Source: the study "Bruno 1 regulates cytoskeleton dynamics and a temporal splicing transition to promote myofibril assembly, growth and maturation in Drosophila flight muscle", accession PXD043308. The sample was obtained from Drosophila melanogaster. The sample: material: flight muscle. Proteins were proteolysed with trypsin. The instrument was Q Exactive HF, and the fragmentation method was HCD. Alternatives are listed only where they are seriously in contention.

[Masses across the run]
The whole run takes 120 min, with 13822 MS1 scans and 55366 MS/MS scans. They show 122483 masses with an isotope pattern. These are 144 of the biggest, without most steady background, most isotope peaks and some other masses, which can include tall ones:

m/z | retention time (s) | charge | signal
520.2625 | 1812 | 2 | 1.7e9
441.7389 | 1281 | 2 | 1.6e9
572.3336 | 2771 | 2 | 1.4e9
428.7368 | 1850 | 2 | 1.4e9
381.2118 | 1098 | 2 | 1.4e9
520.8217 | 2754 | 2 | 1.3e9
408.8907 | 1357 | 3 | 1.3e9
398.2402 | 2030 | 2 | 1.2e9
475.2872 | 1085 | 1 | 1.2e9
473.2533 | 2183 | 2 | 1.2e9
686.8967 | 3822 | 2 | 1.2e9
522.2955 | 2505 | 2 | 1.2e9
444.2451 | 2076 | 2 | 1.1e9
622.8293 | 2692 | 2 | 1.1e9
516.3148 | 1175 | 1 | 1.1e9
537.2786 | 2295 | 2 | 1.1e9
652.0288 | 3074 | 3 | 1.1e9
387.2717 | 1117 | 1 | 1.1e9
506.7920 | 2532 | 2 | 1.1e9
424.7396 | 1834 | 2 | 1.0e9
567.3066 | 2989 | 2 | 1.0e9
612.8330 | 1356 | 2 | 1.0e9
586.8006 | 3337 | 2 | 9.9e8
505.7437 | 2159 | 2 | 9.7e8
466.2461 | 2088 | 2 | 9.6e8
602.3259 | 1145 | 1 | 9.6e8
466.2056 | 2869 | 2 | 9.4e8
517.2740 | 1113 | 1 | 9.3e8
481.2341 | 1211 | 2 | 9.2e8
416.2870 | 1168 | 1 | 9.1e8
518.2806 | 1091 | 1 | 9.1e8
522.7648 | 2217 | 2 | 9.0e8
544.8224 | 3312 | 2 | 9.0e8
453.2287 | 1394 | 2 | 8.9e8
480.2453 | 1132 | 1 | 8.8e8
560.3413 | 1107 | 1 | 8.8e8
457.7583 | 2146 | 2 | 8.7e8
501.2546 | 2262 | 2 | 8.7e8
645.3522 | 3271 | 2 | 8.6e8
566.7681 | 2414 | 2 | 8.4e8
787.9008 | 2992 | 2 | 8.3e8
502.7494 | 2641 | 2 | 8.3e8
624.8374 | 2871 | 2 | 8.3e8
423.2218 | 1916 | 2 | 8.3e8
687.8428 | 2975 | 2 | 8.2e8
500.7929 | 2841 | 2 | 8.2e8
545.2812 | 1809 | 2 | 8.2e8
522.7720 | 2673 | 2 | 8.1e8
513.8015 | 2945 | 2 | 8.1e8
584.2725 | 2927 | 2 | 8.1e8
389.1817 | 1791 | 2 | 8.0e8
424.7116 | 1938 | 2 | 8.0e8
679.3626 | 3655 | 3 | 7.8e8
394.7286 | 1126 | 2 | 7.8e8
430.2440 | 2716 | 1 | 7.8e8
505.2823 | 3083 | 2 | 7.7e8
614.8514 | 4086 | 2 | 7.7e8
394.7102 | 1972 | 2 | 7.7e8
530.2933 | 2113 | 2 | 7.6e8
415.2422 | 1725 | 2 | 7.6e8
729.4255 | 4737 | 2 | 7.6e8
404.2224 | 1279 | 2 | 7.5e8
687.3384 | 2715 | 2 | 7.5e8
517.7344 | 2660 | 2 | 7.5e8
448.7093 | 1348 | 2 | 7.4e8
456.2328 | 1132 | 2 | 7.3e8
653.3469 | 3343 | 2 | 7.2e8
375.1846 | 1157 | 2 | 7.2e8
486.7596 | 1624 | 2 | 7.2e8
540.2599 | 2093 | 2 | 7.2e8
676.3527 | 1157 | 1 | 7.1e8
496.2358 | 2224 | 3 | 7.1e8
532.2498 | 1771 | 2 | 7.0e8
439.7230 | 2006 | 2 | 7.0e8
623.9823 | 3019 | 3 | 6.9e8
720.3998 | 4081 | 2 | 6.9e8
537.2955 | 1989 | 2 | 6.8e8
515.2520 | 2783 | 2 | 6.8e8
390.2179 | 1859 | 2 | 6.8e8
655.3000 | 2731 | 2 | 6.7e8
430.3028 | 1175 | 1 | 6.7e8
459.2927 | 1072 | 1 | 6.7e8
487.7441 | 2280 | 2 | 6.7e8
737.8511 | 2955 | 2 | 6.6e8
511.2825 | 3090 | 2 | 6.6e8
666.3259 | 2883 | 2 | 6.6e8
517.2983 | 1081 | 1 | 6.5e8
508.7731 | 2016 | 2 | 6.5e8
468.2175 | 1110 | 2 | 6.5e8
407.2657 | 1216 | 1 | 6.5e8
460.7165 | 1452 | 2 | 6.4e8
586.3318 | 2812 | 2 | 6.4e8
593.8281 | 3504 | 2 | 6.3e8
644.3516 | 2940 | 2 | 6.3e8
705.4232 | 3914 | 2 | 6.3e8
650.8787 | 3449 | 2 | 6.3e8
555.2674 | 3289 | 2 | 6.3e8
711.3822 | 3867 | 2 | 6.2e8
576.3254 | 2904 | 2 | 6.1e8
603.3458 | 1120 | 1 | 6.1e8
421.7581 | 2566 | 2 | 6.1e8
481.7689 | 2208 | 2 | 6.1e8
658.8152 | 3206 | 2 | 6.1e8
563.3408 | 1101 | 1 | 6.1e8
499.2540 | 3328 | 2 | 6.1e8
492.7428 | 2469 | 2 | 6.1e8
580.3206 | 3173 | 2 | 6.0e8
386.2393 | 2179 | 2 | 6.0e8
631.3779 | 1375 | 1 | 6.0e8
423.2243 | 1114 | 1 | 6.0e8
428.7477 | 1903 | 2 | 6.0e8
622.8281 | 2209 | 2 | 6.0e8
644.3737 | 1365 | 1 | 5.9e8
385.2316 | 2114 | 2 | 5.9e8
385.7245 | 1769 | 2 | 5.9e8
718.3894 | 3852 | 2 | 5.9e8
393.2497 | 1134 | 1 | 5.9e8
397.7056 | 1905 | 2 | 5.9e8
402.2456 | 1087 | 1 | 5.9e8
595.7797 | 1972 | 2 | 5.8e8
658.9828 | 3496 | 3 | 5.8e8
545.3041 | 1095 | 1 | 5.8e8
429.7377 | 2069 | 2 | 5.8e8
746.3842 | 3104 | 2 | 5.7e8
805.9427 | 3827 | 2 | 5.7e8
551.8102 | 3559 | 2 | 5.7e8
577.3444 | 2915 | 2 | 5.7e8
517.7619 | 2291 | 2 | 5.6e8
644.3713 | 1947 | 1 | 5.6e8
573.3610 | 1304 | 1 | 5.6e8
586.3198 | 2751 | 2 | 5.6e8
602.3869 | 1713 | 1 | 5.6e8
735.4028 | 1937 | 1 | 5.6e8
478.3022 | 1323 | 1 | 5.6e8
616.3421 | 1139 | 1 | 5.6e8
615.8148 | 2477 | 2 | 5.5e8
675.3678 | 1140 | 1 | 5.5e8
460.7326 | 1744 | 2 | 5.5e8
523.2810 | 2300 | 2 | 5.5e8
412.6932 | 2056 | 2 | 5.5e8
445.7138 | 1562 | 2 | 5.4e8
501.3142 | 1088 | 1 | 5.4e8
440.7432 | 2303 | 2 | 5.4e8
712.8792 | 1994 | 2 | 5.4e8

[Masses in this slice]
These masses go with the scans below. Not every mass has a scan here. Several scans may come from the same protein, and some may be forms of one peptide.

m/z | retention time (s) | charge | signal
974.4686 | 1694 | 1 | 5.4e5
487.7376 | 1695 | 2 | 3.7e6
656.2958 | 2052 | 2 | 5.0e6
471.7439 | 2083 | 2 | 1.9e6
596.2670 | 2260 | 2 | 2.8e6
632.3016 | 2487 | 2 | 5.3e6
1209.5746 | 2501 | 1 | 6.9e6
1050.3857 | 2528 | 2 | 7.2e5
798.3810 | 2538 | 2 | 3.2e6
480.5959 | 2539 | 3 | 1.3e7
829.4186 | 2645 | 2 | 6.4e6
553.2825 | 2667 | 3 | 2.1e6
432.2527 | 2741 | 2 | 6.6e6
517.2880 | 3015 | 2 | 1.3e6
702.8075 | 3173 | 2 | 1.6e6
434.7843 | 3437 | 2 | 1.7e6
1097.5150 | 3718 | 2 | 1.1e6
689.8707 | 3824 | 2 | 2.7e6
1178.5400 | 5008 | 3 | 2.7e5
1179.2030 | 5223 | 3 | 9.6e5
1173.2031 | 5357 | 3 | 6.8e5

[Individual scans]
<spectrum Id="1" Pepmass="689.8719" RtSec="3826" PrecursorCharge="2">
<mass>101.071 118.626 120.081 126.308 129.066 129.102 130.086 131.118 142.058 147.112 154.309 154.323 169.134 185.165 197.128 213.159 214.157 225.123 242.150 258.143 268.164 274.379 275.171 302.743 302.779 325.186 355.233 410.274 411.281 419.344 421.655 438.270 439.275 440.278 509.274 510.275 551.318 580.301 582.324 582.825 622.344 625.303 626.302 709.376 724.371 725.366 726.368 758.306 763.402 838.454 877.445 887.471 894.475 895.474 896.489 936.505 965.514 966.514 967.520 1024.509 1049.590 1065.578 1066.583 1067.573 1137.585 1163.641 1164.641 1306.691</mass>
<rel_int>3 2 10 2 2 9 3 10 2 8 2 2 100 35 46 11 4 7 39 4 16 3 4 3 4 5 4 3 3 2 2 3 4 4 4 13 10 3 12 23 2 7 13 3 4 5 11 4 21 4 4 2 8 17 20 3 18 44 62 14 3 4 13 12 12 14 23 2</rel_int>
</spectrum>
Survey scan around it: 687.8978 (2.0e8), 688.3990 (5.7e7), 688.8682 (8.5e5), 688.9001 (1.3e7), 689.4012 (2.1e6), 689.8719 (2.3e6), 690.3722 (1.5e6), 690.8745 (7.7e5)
Identified fragments:
101.071 → Q immonium
120.081 → F immonium
129.102 → y1-18
130.086 → y1-17
147.112 → y1
214.157 → a2
225.123 → b2-17
242.150 → b2
355.233 → b3
551.318 → y5
763.402 → y7
877.445 → y8
1024.509 → y9
1137.585 → y10
Rank 1: IQIFNPDGSFLK
Match probability: 0.99
Source protein: Thin, isoform C (tn, B7YZK8)

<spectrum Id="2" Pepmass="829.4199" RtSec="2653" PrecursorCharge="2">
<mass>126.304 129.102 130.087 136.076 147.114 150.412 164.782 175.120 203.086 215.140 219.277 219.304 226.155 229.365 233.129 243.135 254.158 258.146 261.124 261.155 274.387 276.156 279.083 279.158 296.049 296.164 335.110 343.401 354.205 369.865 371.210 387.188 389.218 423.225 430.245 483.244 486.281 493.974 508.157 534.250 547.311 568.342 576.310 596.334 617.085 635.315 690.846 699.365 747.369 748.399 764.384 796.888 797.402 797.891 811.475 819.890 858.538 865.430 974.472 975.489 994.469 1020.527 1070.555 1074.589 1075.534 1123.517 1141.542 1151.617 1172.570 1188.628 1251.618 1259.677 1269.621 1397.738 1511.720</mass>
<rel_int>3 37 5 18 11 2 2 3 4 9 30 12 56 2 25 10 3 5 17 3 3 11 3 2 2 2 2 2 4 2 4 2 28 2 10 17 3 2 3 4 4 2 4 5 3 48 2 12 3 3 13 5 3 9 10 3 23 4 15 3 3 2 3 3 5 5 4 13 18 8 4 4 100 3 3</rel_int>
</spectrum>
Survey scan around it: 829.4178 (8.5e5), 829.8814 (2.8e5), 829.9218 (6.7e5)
Identified fragments:
129.102 → y1-18
130.087 → y1-17
136.076 → Y immonium
147.114 → y1
215.140 → internal-LT
226.155 → internal-PK
233.129 → a2
243.135 → internal-EL
258.146 → y2-18
261.124 → b2
276.156 → y2
296.164 → internal-PPT
371.210 → b3-18
387.188 → y3-18
389.218 → b3
534.250 → y4
635.315 → y11(2+)
690.846 → y12-17(2+)
699.365 → y12(2+)
747.369 → b13-18(2+)
974.472 → y8
1075.534 → y9
1172.570 → y10
1251.618 → y11-18
1269.621 → y11
1397.738 → y12
1511.720 → b13
Rank 1: YPKPPTPELTEEEK
Match probability: 0.99
Source protein: IP16008p (CG4898-RF, Q058U3)

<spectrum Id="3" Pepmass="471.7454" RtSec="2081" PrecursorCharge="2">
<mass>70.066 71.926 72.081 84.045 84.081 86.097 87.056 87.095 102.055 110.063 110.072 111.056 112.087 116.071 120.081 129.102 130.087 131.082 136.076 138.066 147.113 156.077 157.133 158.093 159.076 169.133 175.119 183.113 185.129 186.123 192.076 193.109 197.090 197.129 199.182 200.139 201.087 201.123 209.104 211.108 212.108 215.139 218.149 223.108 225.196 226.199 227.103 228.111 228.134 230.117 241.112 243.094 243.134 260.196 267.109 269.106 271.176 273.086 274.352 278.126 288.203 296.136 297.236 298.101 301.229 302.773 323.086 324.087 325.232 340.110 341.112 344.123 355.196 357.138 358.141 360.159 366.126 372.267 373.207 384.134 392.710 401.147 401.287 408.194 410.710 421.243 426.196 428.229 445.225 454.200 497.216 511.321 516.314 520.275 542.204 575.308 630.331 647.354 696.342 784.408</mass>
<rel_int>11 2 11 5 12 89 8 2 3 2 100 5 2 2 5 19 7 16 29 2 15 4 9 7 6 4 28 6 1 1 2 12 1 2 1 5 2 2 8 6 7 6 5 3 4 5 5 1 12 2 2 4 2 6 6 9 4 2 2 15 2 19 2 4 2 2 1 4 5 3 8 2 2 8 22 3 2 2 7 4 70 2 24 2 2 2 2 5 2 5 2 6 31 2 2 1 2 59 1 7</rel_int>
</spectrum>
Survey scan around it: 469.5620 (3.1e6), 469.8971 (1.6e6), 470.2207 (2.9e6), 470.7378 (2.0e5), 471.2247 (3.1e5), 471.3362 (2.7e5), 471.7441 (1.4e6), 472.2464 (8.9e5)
Identified fragments:
86.097 → L/I immonium
110.072 → H immonium
112.087 → R-17 immonium
131.082 → a2
158.093 → y1-17
159.076 → b2
175.119 → y1
209.104 → internal-AH
241.112 → internal-HM-28
269.106 → internal-HM
271.176 → y2-17
278.126 → b3-18
288.203 → y2
296.136 → b3
360.159 → internal-MDI
384.134 → internal-HMD
392.710 → y6(2+)
401.287 → y3
428.229 → y7(2+)
497.216 → internal-HMDI
516.314 → y4
542.204 → b5
630.331 → y5-17
647.354 → y5
784.408 → y6
Rank 1: SAHMDILR
Match probability: 0.99
Source protein: Thin, isoform C (tn, B7YZK8)

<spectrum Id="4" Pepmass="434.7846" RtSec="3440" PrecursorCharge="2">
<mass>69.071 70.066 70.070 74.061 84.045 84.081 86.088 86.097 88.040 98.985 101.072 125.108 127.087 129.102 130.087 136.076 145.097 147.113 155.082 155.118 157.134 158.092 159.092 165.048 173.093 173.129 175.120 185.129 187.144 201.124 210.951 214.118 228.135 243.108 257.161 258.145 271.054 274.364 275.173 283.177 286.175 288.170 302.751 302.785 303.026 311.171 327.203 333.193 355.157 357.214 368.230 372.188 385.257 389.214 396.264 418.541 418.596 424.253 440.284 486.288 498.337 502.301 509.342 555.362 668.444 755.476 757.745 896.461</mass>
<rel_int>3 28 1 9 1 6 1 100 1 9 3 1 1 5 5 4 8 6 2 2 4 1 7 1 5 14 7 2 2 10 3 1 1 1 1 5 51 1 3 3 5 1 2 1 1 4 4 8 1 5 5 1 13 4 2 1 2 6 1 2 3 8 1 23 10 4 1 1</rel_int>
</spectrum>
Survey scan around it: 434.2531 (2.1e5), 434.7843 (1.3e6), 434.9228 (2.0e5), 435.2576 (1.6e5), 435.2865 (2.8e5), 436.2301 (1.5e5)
Identified fragments:
70.066 → P immonium
86.097 → L/I immonium
158.092 → y1-17
173.129 → a2
175.120 → y1
201.124 → b2
258.145 → internal-SLG
368.230 → y3-17
385.257 → y3
498.337 → y4
555.362 → y5
668.444 → y6
755.476 → y7
Rank 1: LSLGLPLR
Match probability: 0.99
Source protein: Thin, isoform C (tn, B7YZK8)
Apparently also in the isolation window: TALAIDTIINQK, 3+, precursor 434.25. Ions: y1 147.113, b2 173.093, y2 275.173, b3 286.175, b4 357.214, y3 389.214, y4 502.301

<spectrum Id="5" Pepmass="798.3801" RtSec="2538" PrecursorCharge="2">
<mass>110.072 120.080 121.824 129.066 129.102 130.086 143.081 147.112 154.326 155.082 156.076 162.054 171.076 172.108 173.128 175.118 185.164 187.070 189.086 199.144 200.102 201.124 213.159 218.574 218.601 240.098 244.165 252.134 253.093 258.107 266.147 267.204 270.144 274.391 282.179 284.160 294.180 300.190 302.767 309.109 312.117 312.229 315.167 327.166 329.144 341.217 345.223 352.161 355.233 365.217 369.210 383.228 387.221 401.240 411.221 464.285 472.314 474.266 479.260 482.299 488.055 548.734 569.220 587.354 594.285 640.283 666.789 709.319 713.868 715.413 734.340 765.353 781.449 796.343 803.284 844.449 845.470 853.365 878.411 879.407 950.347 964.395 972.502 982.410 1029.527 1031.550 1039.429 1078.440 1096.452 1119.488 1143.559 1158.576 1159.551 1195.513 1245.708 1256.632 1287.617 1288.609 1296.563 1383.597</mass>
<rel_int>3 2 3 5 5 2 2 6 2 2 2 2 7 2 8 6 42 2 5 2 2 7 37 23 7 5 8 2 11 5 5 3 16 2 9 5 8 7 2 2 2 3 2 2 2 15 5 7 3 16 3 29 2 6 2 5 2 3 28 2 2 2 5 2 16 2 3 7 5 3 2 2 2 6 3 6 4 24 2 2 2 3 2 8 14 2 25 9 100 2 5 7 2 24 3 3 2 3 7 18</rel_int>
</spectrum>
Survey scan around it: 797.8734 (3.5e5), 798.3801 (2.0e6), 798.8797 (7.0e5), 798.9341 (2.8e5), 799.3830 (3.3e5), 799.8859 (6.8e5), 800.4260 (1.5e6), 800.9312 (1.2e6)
Identified fragments:
120.080 → F immonium
129.102 → y1-18
130.086 → y1-17
147.112 → y1
171.076 → internal-ST-18
173.128 → internal-LS-28
185.164 → a2
187.070 → internal-GE
189.086 → internal-ST
201.124 → internal-LS
213.159 → b2
282.179 → b3-18
294.180 → y2
300.190 → b3
315.167 → internal-TVGG
383.228 → b4-18
401.240 → b4
479.260 → y4
482.299 → b5-18
548.734 → y11(2+)
594.285 → y5
709.319 → y6
796.343 → y7
853.365 → y8
964.395 → y9-18
982.410 → y9
1039.429 → y10
1078.440 → y11-18
1096.452 → y11
1195.513 → y12
1296.563 → y13
1383.597 → y14
Rank 1: VLSTVGGEGSDDGQFK
Match probability: 0.99
Source protein: Thin, isoform C (tn, B7YZK8)

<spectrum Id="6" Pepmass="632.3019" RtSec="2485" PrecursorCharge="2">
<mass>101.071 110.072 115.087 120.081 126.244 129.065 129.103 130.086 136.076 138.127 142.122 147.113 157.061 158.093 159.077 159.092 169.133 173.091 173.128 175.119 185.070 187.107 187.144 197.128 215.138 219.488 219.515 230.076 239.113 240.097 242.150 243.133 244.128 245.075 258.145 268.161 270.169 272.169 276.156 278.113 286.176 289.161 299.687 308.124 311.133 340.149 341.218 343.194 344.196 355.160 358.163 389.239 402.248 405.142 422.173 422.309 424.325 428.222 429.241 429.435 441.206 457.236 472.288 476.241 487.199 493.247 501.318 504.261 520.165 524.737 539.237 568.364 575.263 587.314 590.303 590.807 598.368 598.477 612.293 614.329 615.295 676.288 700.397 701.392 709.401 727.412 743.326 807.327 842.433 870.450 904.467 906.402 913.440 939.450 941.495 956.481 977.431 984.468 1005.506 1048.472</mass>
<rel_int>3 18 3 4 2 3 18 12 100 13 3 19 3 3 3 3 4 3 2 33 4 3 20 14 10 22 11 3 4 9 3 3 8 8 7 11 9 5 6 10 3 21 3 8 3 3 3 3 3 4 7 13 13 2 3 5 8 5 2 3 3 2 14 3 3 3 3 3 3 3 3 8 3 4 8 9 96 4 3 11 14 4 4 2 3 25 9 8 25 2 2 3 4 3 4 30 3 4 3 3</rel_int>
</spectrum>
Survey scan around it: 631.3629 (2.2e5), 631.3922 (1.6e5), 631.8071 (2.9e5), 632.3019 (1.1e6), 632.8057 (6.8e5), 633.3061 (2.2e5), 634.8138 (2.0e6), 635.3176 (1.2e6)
Identified fragments:
136.076 → Y immonium
158.093 → y1-17
169.133 → internal-PV-28
175.119 → y1
197.128 → internal-PV
230.076 → internal-ND
245.075 → internal-DE
278.113 → internal-YN
289.161 → y3
299.687 → y6(2+)
308.124 → b3
402.248 → y4
405.142 → b4-17
422.173 → b4
501.318 → y5
520.165 → b5-17
598.368 → y6
709.401 → y7-18
727.412 → y7
842.433 → y8
939.450 → y9-17
956.481 → y9
Rank 1: SGYNDEPVLGGR
Match probability: 0.99
Source protein: Thin, isoform C (tn, B7YZK8)

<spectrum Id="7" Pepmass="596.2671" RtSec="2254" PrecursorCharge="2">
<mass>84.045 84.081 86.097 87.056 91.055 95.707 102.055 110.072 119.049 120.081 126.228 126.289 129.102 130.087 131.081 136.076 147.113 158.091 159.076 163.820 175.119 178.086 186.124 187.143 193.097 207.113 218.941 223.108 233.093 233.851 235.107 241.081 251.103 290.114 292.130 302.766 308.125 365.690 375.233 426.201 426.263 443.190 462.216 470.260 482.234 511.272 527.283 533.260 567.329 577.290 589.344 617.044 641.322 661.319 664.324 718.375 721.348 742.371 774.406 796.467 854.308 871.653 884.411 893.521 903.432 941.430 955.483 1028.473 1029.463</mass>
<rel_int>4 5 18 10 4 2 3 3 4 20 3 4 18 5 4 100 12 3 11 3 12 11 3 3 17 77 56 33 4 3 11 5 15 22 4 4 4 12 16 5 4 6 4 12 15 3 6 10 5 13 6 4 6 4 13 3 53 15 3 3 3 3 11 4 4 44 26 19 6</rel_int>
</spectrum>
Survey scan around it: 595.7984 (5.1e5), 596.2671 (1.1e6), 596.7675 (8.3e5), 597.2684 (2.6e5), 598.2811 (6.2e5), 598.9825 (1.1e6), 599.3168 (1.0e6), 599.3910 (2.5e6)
Identified fragments:
86.097 → L/I immonium
136.076 → Y immonium
158.091 → y1-17
175.119 → y1
223.108 → a2
233.093 → b2-18
251.103 → b2
290.114 → b3-18
308.125 → b3
375.233 → y3
462.216 → y9-18(2+)
577.290 → y5
664.324 → y6
721.348 → y7
884.411 → y8
941.430 → y9
1028.473 → y10
Rank 1: YSGYGSSDLSR
Match probability: 0.99
Source protein: Thin, isoform C (tn, B7YZK8)

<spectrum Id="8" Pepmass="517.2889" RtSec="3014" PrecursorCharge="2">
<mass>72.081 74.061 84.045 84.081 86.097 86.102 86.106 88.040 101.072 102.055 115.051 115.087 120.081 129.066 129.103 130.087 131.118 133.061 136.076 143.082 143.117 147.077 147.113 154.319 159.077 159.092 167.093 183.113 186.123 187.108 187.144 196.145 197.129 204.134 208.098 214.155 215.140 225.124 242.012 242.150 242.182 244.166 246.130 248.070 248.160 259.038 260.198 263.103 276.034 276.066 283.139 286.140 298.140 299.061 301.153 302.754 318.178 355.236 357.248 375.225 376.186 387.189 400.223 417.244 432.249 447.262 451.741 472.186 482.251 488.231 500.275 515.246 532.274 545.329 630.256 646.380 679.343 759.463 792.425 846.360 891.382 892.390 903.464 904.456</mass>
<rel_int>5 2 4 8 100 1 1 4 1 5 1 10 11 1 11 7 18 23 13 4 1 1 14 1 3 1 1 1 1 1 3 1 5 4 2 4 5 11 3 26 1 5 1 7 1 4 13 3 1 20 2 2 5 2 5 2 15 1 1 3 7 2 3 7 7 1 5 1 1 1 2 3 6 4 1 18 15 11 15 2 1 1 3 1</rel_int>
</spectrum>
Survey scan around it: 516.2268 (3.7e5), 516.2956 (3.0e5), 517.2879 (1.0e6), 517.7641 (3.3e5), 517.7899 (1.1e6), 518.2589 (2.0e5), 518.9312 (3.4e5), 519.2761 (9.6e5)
Identified fragments:
72.081 → V immonium
84.045 → Q-17 immonium
84.081 → K-17 immonium
86.097 → L/I immonium
88.040 → D immonium
101.072 → Q immonium
120.081 → F immonium
129.103 → y1-18
130.087 → y1-17
147.113 → y1
186.123 → y2-18
187.108 → y2-17
204.134 → y2
214.155 → a2
225.124 → b2-17
242.150 → b2
263.103 → internal-FD
301.153 → y3-17
318.178 → y3
355.236 → b3
376.186 → internal-IFD
400.223 → y4-17
417.244 → y4
451.741 → y8-18(2+)
515.246 → y5-17
532.274 → y5
679.343 → y6
792.425 → y7
903.464 → y8-17
Rank 1: IQIFDVNGK
Match probability: 0.99
Source protein: Thin, isoform C (tn, B7YZK8)

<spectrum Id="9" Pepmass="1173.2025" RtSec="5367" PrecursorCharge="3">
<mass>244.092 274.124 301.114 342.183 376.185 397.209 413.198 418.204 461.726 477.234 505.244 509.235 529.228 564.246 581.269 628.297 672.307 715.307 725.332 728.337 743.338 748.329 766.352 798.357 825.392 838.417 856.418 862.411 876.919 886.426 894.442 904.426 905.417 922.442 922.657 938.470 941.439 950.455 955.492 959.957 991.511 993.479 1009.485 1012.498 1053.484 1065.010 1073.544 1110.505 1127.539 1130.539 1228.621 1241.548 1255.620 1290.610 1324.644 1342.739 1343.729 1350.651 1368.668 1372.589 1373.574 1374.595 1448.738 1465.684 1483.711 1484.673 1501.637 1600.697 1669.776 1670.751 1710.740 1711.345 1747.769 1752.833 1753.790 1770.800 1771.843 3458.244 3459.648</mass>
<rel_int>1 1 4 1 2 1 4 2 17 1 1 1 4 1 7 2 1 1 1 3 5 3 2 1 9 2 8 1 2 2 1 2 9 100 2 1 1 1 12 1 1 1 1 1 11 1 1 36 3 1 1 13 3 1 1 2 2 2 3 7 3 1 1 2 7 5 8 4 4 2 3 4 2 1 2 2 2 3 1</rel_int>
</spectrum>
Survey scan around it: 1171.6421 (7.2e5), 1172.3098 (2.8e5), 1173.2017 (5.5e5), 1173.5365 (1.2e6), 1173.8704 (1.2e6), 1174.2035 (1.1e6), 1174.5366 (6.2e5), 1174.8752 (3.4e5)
Identified fragments:
244.092 → internal-DQ
301.114 → internal-GDQ
342.183 → internal-PPF
376.185 → internal-FVE
413.198 → y6(2+)
418.204 → y3
461.726 → y7(2+)
477.234 → internal-TFVE
505.244 → internal-PPFY
509.235 → b4
564.246 → y4-17
581.269 → y4
628.297 → b11(2+)
672.307 → b5
725.332 → b6-18
728.337 → y5
743.338 → b6
748.329 → internal-PPFYNE
825.392 → y6
838.417 → b7-18
856.418 → b7
876.919 → b15-18(2+)
904.426 → y7-18
905.417 → y7-17
922.442 → y7
950.455 → b16-18(2+)
955.492 → b8
1053.484 → y8
1065.010 → b18-17(2+)
1110.505 → y9
1127.539 → b10
1241.548 → y10
1368.668 → b12
1372.589 → y11
1465.684 → b13-18
1483.711 → b13
1501.637 → y12
1600.697 → y13
1669.776 → b14
1747.769 → y14
1752.833 → b15-18
Rank 1: EIEHYALVGDQLDWTFVEMMGMPPFYNER
Match probability: 0.99
Source protein: IP16008p (CG4898-RF, Q058U3)

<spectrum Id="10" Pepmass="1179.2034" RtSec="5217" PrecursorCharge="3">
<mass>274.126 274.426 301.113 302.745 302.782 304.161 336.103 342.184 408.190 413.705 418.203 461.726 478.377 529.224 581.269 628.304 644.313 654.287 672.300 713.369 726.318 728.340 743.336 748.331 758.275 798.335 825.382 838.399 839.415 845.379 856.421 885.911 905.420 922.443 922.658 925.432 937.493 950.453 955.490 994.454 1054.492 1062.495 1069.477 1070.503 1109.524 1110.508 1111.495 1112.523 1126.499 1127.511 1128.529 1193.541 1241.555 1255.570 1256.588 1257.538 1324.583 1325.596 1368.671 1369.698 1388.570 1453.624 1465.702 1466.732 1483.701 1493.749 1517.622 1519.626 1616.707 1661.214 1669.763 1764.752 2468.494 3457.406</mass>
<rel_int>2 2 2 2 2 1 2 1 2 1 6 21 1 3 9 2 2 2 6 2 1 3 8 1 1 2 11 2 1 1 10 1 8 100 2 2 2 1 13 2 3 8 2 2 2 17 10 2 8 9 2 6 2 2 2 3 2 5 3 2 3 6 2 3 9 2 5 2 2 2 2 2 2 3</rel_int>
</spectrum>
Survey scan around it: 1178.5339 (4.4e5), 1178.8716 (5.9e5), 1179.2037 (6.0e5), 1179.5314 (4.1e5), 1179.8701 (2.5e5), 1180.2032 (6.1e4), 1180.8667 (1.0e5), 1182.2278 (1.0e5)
Identified fragments:
301.113 → internal-GDQ
304.161 → y2
336.103 → internal-MGM(+15.99)
342.184 → internal-PPF
408.190 → internal-PFY
418.203 → y3
461.726 → y7(2+)
581.269 → y4
628.304 → b11(2+)
654.287 → b5-18
672.300 → b5
728.340 → y5
743.336 → b6
748.331 → internal-PPFYNE
825.382 → y6
838.399 → b7-18
856.421 → b7
885.911 → b15(2+)
905.420 → y7-17
922.443 → y7
937.493 → b8-18
950.453 → b16-18(2+)
955.490 → b8
1062.495 → y9-64
1069.477 → y8
1109.524 → b10-18
1126.499 → y9
1127.511 → y9 iso1
1193.541 → y10-64
1255.570 → b11
1257.538 → y10
1324.583 → y11-64
1325.596 → y11-64 iso1
1368.671 → b12
1388.570 → y11
1453.624 → y12-64
1465.702 → b13-18
1483.701 → b13
1517.622 → y12
1616.707 → y13
1669.763 → b14
Rank 1: EIEHYALVGDQLDWTFVEMMGM(+15.99)PPFYNER isolated at M+2
Match probability: 0.85
Also possible: EIEHYALVGDQLDWTFVEMM(+15.99)GMPPFYNER isolated at M+2 - 0.10
Source protein: IP16008p (CG4898-RF, Q058U3)

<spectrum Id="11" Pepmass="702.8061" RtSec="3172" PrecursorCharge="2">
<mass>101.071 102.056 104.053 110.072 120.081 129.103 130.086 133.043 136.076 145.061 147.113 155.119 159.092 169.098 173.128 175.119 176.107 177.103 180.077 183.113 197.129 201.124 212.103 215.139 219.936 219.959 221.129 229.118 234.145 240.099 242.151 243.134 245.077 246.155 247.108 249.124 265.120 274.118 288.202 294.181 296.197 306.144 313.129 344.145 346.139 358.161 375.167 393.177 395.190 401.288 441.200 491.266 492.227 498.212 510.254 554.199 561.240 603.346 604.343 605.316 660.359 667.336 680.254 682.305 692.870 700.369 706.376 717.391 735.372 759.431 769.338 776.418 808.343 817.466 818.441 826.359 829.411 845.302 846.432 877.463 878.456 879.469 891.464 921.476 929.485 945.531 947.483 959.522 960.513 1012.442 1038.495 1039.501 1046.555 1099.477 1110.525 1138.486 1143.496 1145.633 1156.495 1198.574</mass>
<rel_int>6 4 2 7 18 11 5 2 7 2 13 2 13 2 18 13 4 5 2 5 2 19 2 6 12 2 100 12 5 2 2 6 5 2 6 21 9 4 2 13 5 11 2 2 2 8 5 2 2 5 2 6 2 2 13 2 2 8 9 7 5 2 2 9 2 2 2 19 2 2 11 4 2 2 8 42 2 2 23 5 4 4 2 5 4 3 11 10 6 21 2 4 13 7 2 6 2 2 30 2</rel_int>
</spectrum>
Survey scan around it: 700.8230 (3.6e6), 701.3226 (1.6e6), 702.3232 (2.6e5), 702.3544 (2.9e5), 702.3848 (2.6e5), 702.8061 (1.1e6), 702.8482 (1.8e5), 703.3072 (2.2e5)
Identified fragments:
102.056 → E immonium
120.081 → F immonium
129.103 → y1-18
130.086 → y1-17
145.061 → internal-GS
147.113 → y1
159.092 → W immonium
221.129 → a2
249.124 → b2
274.118 → internal-SW
294.181 → y2
306.144 → b3
375.167 → b4-18
393.177 → b4
498.212 → y9-17(2+)
510.254 → y4
561.240 → b5-18
682.305 → y6
769.338 → y7
808.343 → y8-18
826.359 → y8
1012.442 → y9
1099.477 → y10
1138.486 → y11-18
1156.495 → y11
Rank 1: TFGSWGSGDSEFK
Match probability: 0.99
Source protein: Thin, isoform C (tn, B7YZK8)
Apparently also in the isolation window: LDEVEDVLTTNR, 2+, precursor 702.36. Ions: y1 175.119, b2 229.118, b3 358.161, y5 604.343, y7 818.441, y8 947.483, y9 1046.555

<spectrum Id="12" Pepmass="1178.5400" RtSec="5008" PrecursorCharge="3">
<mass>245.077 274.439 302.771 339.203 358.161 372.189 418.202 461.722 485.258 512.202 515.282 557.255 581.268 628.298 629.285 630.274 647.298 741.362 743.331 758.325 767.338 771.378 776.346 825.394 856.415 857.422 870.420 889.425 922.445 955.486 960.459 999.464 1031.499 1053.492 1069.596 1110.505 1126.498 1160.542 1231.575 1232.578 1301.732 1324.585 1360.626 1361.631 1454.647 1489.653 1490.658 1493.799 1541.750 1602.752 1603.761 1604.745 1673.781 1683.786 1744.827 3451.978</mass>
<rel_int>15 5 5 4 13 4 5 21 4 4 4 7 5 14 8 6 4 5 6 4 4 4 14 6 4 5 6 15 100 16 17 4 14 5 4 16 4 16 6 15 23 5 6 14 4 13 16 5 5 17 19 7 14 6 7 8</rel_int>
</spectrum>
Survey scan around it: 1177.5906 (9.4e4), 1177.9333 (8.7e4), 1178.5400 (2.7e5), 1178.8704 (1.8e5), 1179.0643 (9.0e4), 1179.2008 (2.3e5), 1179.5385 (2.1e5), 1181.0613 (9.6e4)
Against scan 9, this peptide measures about 16.01 Da heavier. Recurring here: that scan's b11(2+), y3, y4, y6, y7, y7(2+), y8 and y9.
Identified fragments:
418.202 → y3
461.722 → y7(2+)
581.268 → y4
628.298 → b11(2+)
743.331 → b6
825.394 → y6
856.415 → b7
857.422 → b7 iso1
922.445 → y7
955.486 → b8
1053.492 → y8
1110.505 → y9
1324.585 → y11-64
Rank 1: EIEHYALVGDQLDWTFVEM(+15.99)MGMPPFYNER
Match probability: 0.55
Also possible: EIEHYALVGDQLDWTFVEMM(+15.99)GMPPFYNER - 0.35
Source protein: IP16008p (CG4898-RF, Q058U3)

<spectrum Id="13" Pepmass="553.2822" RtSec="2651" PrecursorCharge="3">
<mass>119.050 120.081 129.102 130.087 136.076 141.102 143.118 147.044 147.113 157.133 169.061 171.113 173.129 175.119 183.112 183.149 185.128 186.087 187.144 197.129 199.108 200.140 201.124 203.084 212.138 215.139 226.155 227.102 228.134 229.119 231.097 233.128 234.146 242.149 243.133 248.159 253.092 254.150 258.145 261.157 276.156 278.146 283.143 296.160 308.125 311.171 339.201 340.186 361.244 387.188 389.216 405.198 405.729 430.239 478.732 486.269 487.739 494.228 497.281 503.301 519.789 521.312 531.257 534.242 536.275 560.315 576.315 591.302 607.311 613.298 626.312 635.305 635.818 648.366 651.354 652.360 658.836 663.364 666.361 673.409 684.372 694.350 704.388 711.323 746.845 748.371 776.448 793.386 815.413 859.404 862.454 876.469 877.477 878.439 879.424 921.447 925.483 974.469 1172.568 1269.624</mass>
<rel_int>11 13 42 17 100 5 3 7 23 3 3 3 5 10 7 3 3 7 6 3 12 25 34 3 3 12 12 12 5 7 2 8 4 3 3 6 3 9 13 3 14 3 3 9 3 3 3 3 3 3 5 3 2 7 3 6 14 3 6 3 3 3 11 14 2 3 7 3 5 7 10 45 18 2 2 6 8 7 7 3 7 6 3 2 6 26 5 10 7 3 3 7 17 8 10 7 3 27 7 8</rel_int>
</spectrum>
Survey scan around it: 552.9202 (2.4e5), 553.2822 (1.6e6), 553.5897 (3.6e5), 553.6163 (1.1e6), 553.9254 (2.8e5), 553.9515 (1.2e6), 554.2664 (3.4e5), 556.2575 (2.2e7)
Same neutral mass as scan 2, at another charge and at about the same time. Shared peaks include scan 2's b3, y1, y2, y4, y8, y10 and y11.
Identified fragments:
129.102 → y1-18
130.087 → y1-17
136.076 → Y immonium
147.113 → y1
171.113 → internal-PT-28
187.144 → internal-LT-28
197.129 → internal-LT-18
199.108 → internal-PT
215.139 → internal-LT
226.155 → internal-PK
227.102 → internal-PE
231.097 → internal-TE
233.128 → a2
243.133 → internal-EL
258.145 → y2-18
276.156 → y2
296.160 → internal-PPT
340.186 → internal-PEL
387.188 → y3-18
389.216 → b3
405.198 → y3
478.732 → y8-18(2+)
486.269 → b4
487.739 → y8(2+)
521.312 → internal-PKPPT
534.242 → y4
626.312 → y11-18(2+)
666.361 → b6-18
684.372 → b6
748.371 → y6
859.404 → y7-18
974.469 → y8
1172.568 → y10
1269.624 → y11
Rank 1: YPKPPTPELTEEEK
Match probability: 0.99
Source protein: IP16008p (CG4898-RF, Q058U3)

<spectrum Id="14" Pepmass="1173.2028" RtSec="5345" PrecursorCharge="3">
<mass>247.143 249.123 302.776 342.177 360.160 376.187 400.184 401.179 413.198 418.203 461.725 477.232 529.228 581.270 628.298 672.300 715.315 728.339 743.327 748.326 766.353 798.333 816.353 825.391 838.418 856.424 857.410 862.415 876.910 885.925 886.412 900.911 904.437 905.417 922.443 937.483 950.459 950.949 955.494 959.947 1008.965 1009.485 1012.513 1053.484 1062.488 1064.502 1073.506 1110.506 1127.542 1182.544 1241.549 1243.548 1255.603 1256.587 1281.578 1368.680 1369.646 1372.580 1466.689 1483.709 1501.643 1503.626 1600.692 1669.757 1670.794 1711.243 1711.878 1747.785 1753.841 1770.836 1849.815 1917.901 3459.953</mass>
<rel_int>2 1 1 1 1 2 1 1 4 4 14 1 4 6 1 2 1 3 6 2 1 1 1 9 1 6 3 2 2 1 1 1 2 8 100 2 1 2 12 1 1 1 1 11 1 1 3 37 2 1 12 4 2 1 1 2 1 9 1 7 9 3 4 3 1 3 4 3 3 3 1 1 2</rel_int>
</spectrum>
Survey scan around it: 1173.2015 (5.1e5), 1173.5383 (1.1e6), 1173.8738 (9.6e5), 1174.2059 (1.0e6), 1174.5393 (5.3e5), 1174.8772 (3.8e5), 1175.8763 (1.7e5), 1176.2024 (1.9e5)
The same precursor as scan 9 and at about the same time. Shared peaks include scan 9's y7(2+), y8, y9, y10, y11, y12, y13 and y14.
Identified fragments:
247.143 → internal-FV
249.123 → internal-TF
360.160 → internal-VEM
376.187 → internal-FVE
400.184 → internal-VGDQ
401.179 → y3-17
413.198 → y6(2+)
418.203 → y3
461.725 → y7(2+)
477.232 → internal-TFVE
581.270 → y4
628.298 → b11(2+)
672.300 → b5
728.339 → y5
743.327 → b6
748.326 → internal-PPFYNE
825.391 → y6
838.418 → b7-18
856.424 → b7
876.910 → b15-18(2+)
885.925 → b15(2+)
904.437 → y7-18
905.417 → y7-17
922.443 → y7
937.483 → b8-18
950.459 → b16-18(2+)
950.949 → b16-17(2+)
955.494 → b8
1012.513 → b9
1053.484 → y8
1064.502 → b18-18(2+)
1073.506 → b18(2+)
1110.506 → y9
1127.542 → b10
1241.549 → y10
1255.603 → b11
1368.680 → b12
1372.580 → y11
1466.689 → b13-17
1483.709 → b13
1501.643 → y12
1600.692 → y13
1747.785 → y14
1770.836 → b15
1917.901 → b16
Rank 1: EIEHYALVGDQLDWTFVEMMGMPPFYNER
Match probability: 0.99
Source protein: IP16008p (CG4898-RF, Q058U3)

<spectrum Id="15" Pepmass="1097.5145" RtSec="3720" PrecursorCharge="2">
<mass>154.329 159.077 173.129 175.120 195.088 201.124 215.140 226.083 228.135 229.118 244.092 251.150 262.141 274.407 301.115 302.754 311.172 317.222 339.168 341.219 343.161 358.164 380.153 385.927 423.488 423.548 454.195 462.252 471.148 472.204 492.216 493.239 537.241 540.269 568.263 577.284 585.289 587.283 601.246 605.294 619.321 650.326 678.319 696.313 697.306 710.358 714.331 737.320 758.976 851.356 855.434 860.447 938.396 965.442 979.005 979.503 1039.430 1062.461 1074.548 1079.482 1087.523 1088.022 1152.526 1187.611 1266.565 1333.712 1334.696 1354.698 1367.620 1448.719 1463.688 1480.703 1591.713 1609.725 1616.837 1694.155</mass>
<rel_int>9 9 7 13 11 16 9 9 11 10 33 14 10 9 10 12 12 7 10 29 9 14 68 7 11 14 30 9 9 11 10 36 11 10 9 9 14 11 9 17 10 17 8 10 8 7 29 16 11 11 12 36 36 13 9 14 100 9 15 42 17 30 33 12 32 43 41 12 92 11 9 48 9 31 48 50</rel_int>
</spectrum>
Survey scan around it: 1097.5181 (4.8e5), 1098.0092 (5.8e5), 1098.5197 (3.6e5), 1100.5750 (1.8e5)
Identified fragments:
173.129 → internal-TV-28
201.124 → internal-TV
215.140 → internal-IT
226.083 → b2-18
228.135 → internal-NL
229.118 → internal-LD
244.092 → b2
262.141 → y2
339.168 → b3-18
343.161 → internal-NLD
358.164 → internal-DLE
454.195 → b4-18
462.252 → y4
472.204 → b4
568.263 → b5-17
577.284 → y5
585.289 → b5
696.313 → b6-18
697.306 → b6-17
714.331 → b6
737.320 → y6
851.356 → y7
938.396 → y8
1039.430 → y9
1152.526 → y10
1266.565 → y11
1367.620 → y12
1463.688 → y13-17
1480.703 → y13
1591.713 → y14-18
1609.725 → y14
Rank 1: ENLDLEITNITSNC(+57.02)DTVDK
Match probability: 0.99
Source protein: Thin, isoform C (tn, B7YZK8)

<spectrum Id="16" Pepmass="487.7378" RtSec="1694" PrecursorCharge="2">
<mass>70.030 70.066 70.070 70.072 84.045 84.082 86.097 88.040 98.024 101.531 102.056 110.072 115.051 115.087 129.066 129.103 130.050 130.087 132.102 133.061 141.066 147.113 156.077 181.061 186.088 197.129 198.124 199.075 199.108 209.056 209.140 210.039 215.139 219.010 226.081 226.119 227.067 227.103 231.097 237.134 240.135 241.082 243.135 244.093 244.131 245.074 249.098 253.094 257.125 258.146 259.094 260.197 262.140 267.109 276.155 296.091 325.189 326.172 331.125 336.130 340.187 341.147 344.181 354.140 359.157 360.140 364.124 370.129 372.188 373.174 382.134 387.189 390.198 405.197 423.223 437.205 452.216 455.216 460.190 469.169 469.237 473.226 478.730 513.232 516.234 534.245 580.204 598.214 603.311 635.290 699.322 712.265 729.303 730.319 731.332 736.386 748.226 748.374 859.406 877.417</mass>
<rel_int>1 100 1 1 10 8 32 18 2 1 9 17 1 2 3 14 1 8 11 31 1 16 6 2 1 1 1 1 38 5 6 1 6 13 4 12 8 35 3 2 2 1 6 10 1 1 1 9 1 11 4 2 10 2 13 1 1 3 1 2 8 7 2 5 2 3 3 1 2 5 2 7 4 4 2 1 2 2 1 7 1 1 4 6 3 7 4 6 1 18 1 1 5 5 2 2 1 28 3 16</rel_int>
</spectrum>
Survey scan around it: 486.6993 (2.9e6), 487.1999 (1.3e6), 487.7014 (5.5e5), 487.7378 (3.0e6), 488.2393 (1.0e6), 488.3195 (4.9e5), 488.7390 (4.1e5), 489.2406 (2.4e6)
Relative to scan 13, this peptide measures about 683.36 Da lighter. Shared peaks include scan 13's y1, y2, y3, y4 and y6.
Identified fragments:
70.066 → P immonium
84.045 → E-18 immonium
84.082 → K-17 immonium
86.097 → L/I immonium
102.056 → E immonium
129.103 → y1-18
130.087 → y1-17
147.113 → y1
197.129 → internal-LT-18
199.108 → a2
215.139 → internal-LT
227.103 → b2
231.097 → internal-TE
241.082 → internal-EE-18
243.135 → internal-EL
258.146 → y2-18
259.094 → internal-EE
276.155 → y2
326.172 → internal-ELT-18
340.187 → b3
344.181 → internal-ELT
360.140 → internal-TEE
387.189 → y3-18
405.197 → y3
423.223 → b4-18
473.226 → internal-ELTE
478.730 → p-18(2+)
516.234 → y4-18
534.245 → y4
635.290 → y5
699.322 → b6
748.374 → y6
859.406 → y7-18
877.417 → y7
Rank 1: PELTEEEK
Match probability: 0.99
Source protein: IP16008p (CG4898-RF, Q058U3)

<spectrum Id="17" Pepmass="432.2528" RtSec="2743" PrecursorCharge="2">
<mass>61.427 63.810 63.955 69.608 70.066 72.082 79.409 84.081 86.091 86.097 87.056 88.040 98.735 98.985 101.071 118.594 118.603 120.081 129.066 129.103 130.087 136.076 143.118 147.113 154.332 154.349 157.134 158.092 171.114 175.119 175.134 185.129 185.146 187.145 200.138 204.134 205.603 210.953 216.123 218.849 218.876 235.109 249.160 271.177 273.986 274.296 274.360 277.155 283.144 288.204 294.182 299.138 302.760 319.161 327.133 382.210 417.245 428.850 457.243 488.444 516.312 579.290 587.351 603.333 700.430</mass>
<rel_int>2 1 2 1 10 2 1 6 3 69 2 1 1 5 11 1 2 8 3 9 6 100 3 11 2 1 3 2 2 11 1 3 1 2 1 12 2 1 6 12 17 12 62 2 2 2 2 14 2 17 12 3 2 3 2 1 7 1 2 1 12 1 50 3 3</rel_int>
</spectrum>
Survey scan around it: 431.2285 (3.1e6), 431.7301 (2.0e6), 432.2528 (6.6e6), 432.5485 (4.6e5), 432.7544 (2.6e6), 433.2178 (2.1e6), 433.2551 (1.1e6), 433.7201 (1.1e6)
Identified fragments:
72.082 → V immonium
86.097 → L/I immonium
136.076 → Y immonium
143.118 → internal-AV-28
157.134 → internal-LA-28
158.092 → y1-17
171.114 → internal-AV
175.119 → y1
185.129 → internal-LA
249.160 → a2
271.177 → y2-17
277.155 → b2
288.204 → y2
294.182 → y5(2+)
417.245 → y3
516.312 → y4
587.351 → y5
700.430 → y6
Rank 1: YLAVELR
Match probability: 0.99
Source protein: Thin, isoform C (tn, B7YZK8)

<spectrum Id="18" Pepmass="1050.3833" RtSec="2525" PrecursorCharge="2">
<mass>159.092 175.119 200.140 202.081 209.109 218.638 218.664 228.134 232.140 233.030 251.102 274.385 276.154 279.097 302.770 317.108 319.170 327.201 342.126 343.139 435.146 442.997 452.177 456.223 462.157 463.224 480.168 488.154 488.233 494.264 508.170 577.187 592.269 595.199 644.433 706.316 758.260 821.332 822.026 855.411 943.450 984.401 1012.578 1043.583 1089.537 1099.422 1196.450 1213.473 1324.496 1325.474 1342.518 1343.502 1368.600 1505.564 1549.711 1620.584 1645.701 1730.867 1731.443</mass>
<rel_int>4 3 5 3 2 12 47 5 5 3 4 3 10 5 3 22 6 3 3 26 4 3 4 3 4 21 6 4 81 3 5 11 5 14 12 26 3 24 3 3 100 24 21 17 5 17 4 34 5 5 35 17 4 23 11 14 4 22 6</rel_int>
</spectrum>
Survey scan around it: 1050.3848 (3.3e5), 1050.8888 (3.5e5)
Identified fragments:
175.119 → y1
202.081 → b3
232.140 → y2
251.102 → internal-DY-28
279.097 → internal-DY
317.108 → b4
319.170 → y3
452.177 → a5
462.157 → b5-18
463.224 → y5
480.168 → b5
577.187 → b6-18
592.269 → y6
595.199 → b6
706.316 → y7
758.260 → b7
821.332 → y8
984.401 → y9
1099.422 → y10
1196.450 → y11-17
1213.473 → y11
1324.496 → y12-18
1325.474 → y12-17
1342.518 → y12
1505.564 → y13
1620.584 → y14
Rank 1: SGGDYDYENDYDNEGSSGR
Match probability: 0.90
Source protein: Thin, isoform C (tn, B7YZK8)

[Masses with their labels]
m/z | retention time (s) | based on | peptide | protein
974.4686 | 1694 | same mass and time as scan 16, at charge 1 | PELTEEEK | IP16008p (Q058U3)
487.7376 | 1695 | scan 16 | PELTEEEK | IP16008p (Q058U3)
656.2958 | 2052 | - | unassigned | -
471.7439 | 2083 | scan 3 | SAHMDILR | Thin, isoform C (B7YZK8)
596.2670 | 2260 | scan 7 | YSGYGSSDLSR | Thin, isoform C (B7YZK8)
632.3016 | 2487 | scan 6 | SGYNDEPVLGGR | Thin, isoform C (B7YZK8)
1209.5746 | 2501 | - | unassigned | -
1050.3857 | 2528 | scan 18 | SGGDYDYENDYDNEGSSGR | Thin, isoform C (B7YZK8)
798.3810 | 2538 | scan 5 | VLSTVGGEGSDDGQFK | Thin, isoform C (B7YZK8)
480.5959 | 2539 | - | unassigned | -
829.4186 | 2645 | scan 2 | YPKPPTPELTEEEK | IP16008p (Q058U3)
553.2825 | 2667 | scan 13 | YPKPPTPELTEEEK | IP16008p (Q058U3)
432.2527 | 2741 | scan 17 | YLAVELR | Thin, isoform C (B7YZK8)
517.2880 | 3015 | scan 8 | IQIFDVNGK | Thin, isoform C (B7YZK8)
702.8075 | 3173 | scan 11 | TFGSWGSGDSEFK | Thin, isoform C (B7YZK8)
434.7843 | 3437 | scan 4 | LSLGLPLR | Thin, isoform C (B7YZK8)
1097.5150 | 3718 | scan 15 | ENLDLEITNITSNC(+57.02)DTVDK | Thin, isoform C (B7YZK8)
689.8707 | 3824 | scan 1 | IQIFNPDGSFLK | Thin, isoform C (B7YZK8)
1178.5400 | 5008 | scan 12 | EIEHYALVGDQLDWTFVEM(+15.99)MGMPPFYNER (site uncertain) | IP16008p (Q058U3)
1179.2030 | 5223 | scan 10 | EIEHYALVGDQLDWTFVEMMGM(+15.99)PPFYNER isolated at M+2 (site uncertain) | IP16008p (Q058U3)
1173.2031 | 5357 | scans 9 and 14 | EIEHYALVGDQLDWTFVEMMGMPPFYNER | IP16008p (Q058U3)

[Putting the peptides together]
- Scans 1, 3, 4, 5, 6, 7, 8, 11, 15, 17 and 18: 11 peptides of Thin, isoform C (tn, B7YZK8). These scans cover residues 122-129, 196-202, 209-227, 337-348, 369-387, 1061-1071, 1182-1189, 1420-1444 and 1467-1491 of its 1517 residues.
- Scans 2, 9, 10, 12, 13, 14 and 16: 3 peptides of IP16008p (CG4898-RF, Q058U3). These scans cover residues 263-305 of its 501 residues.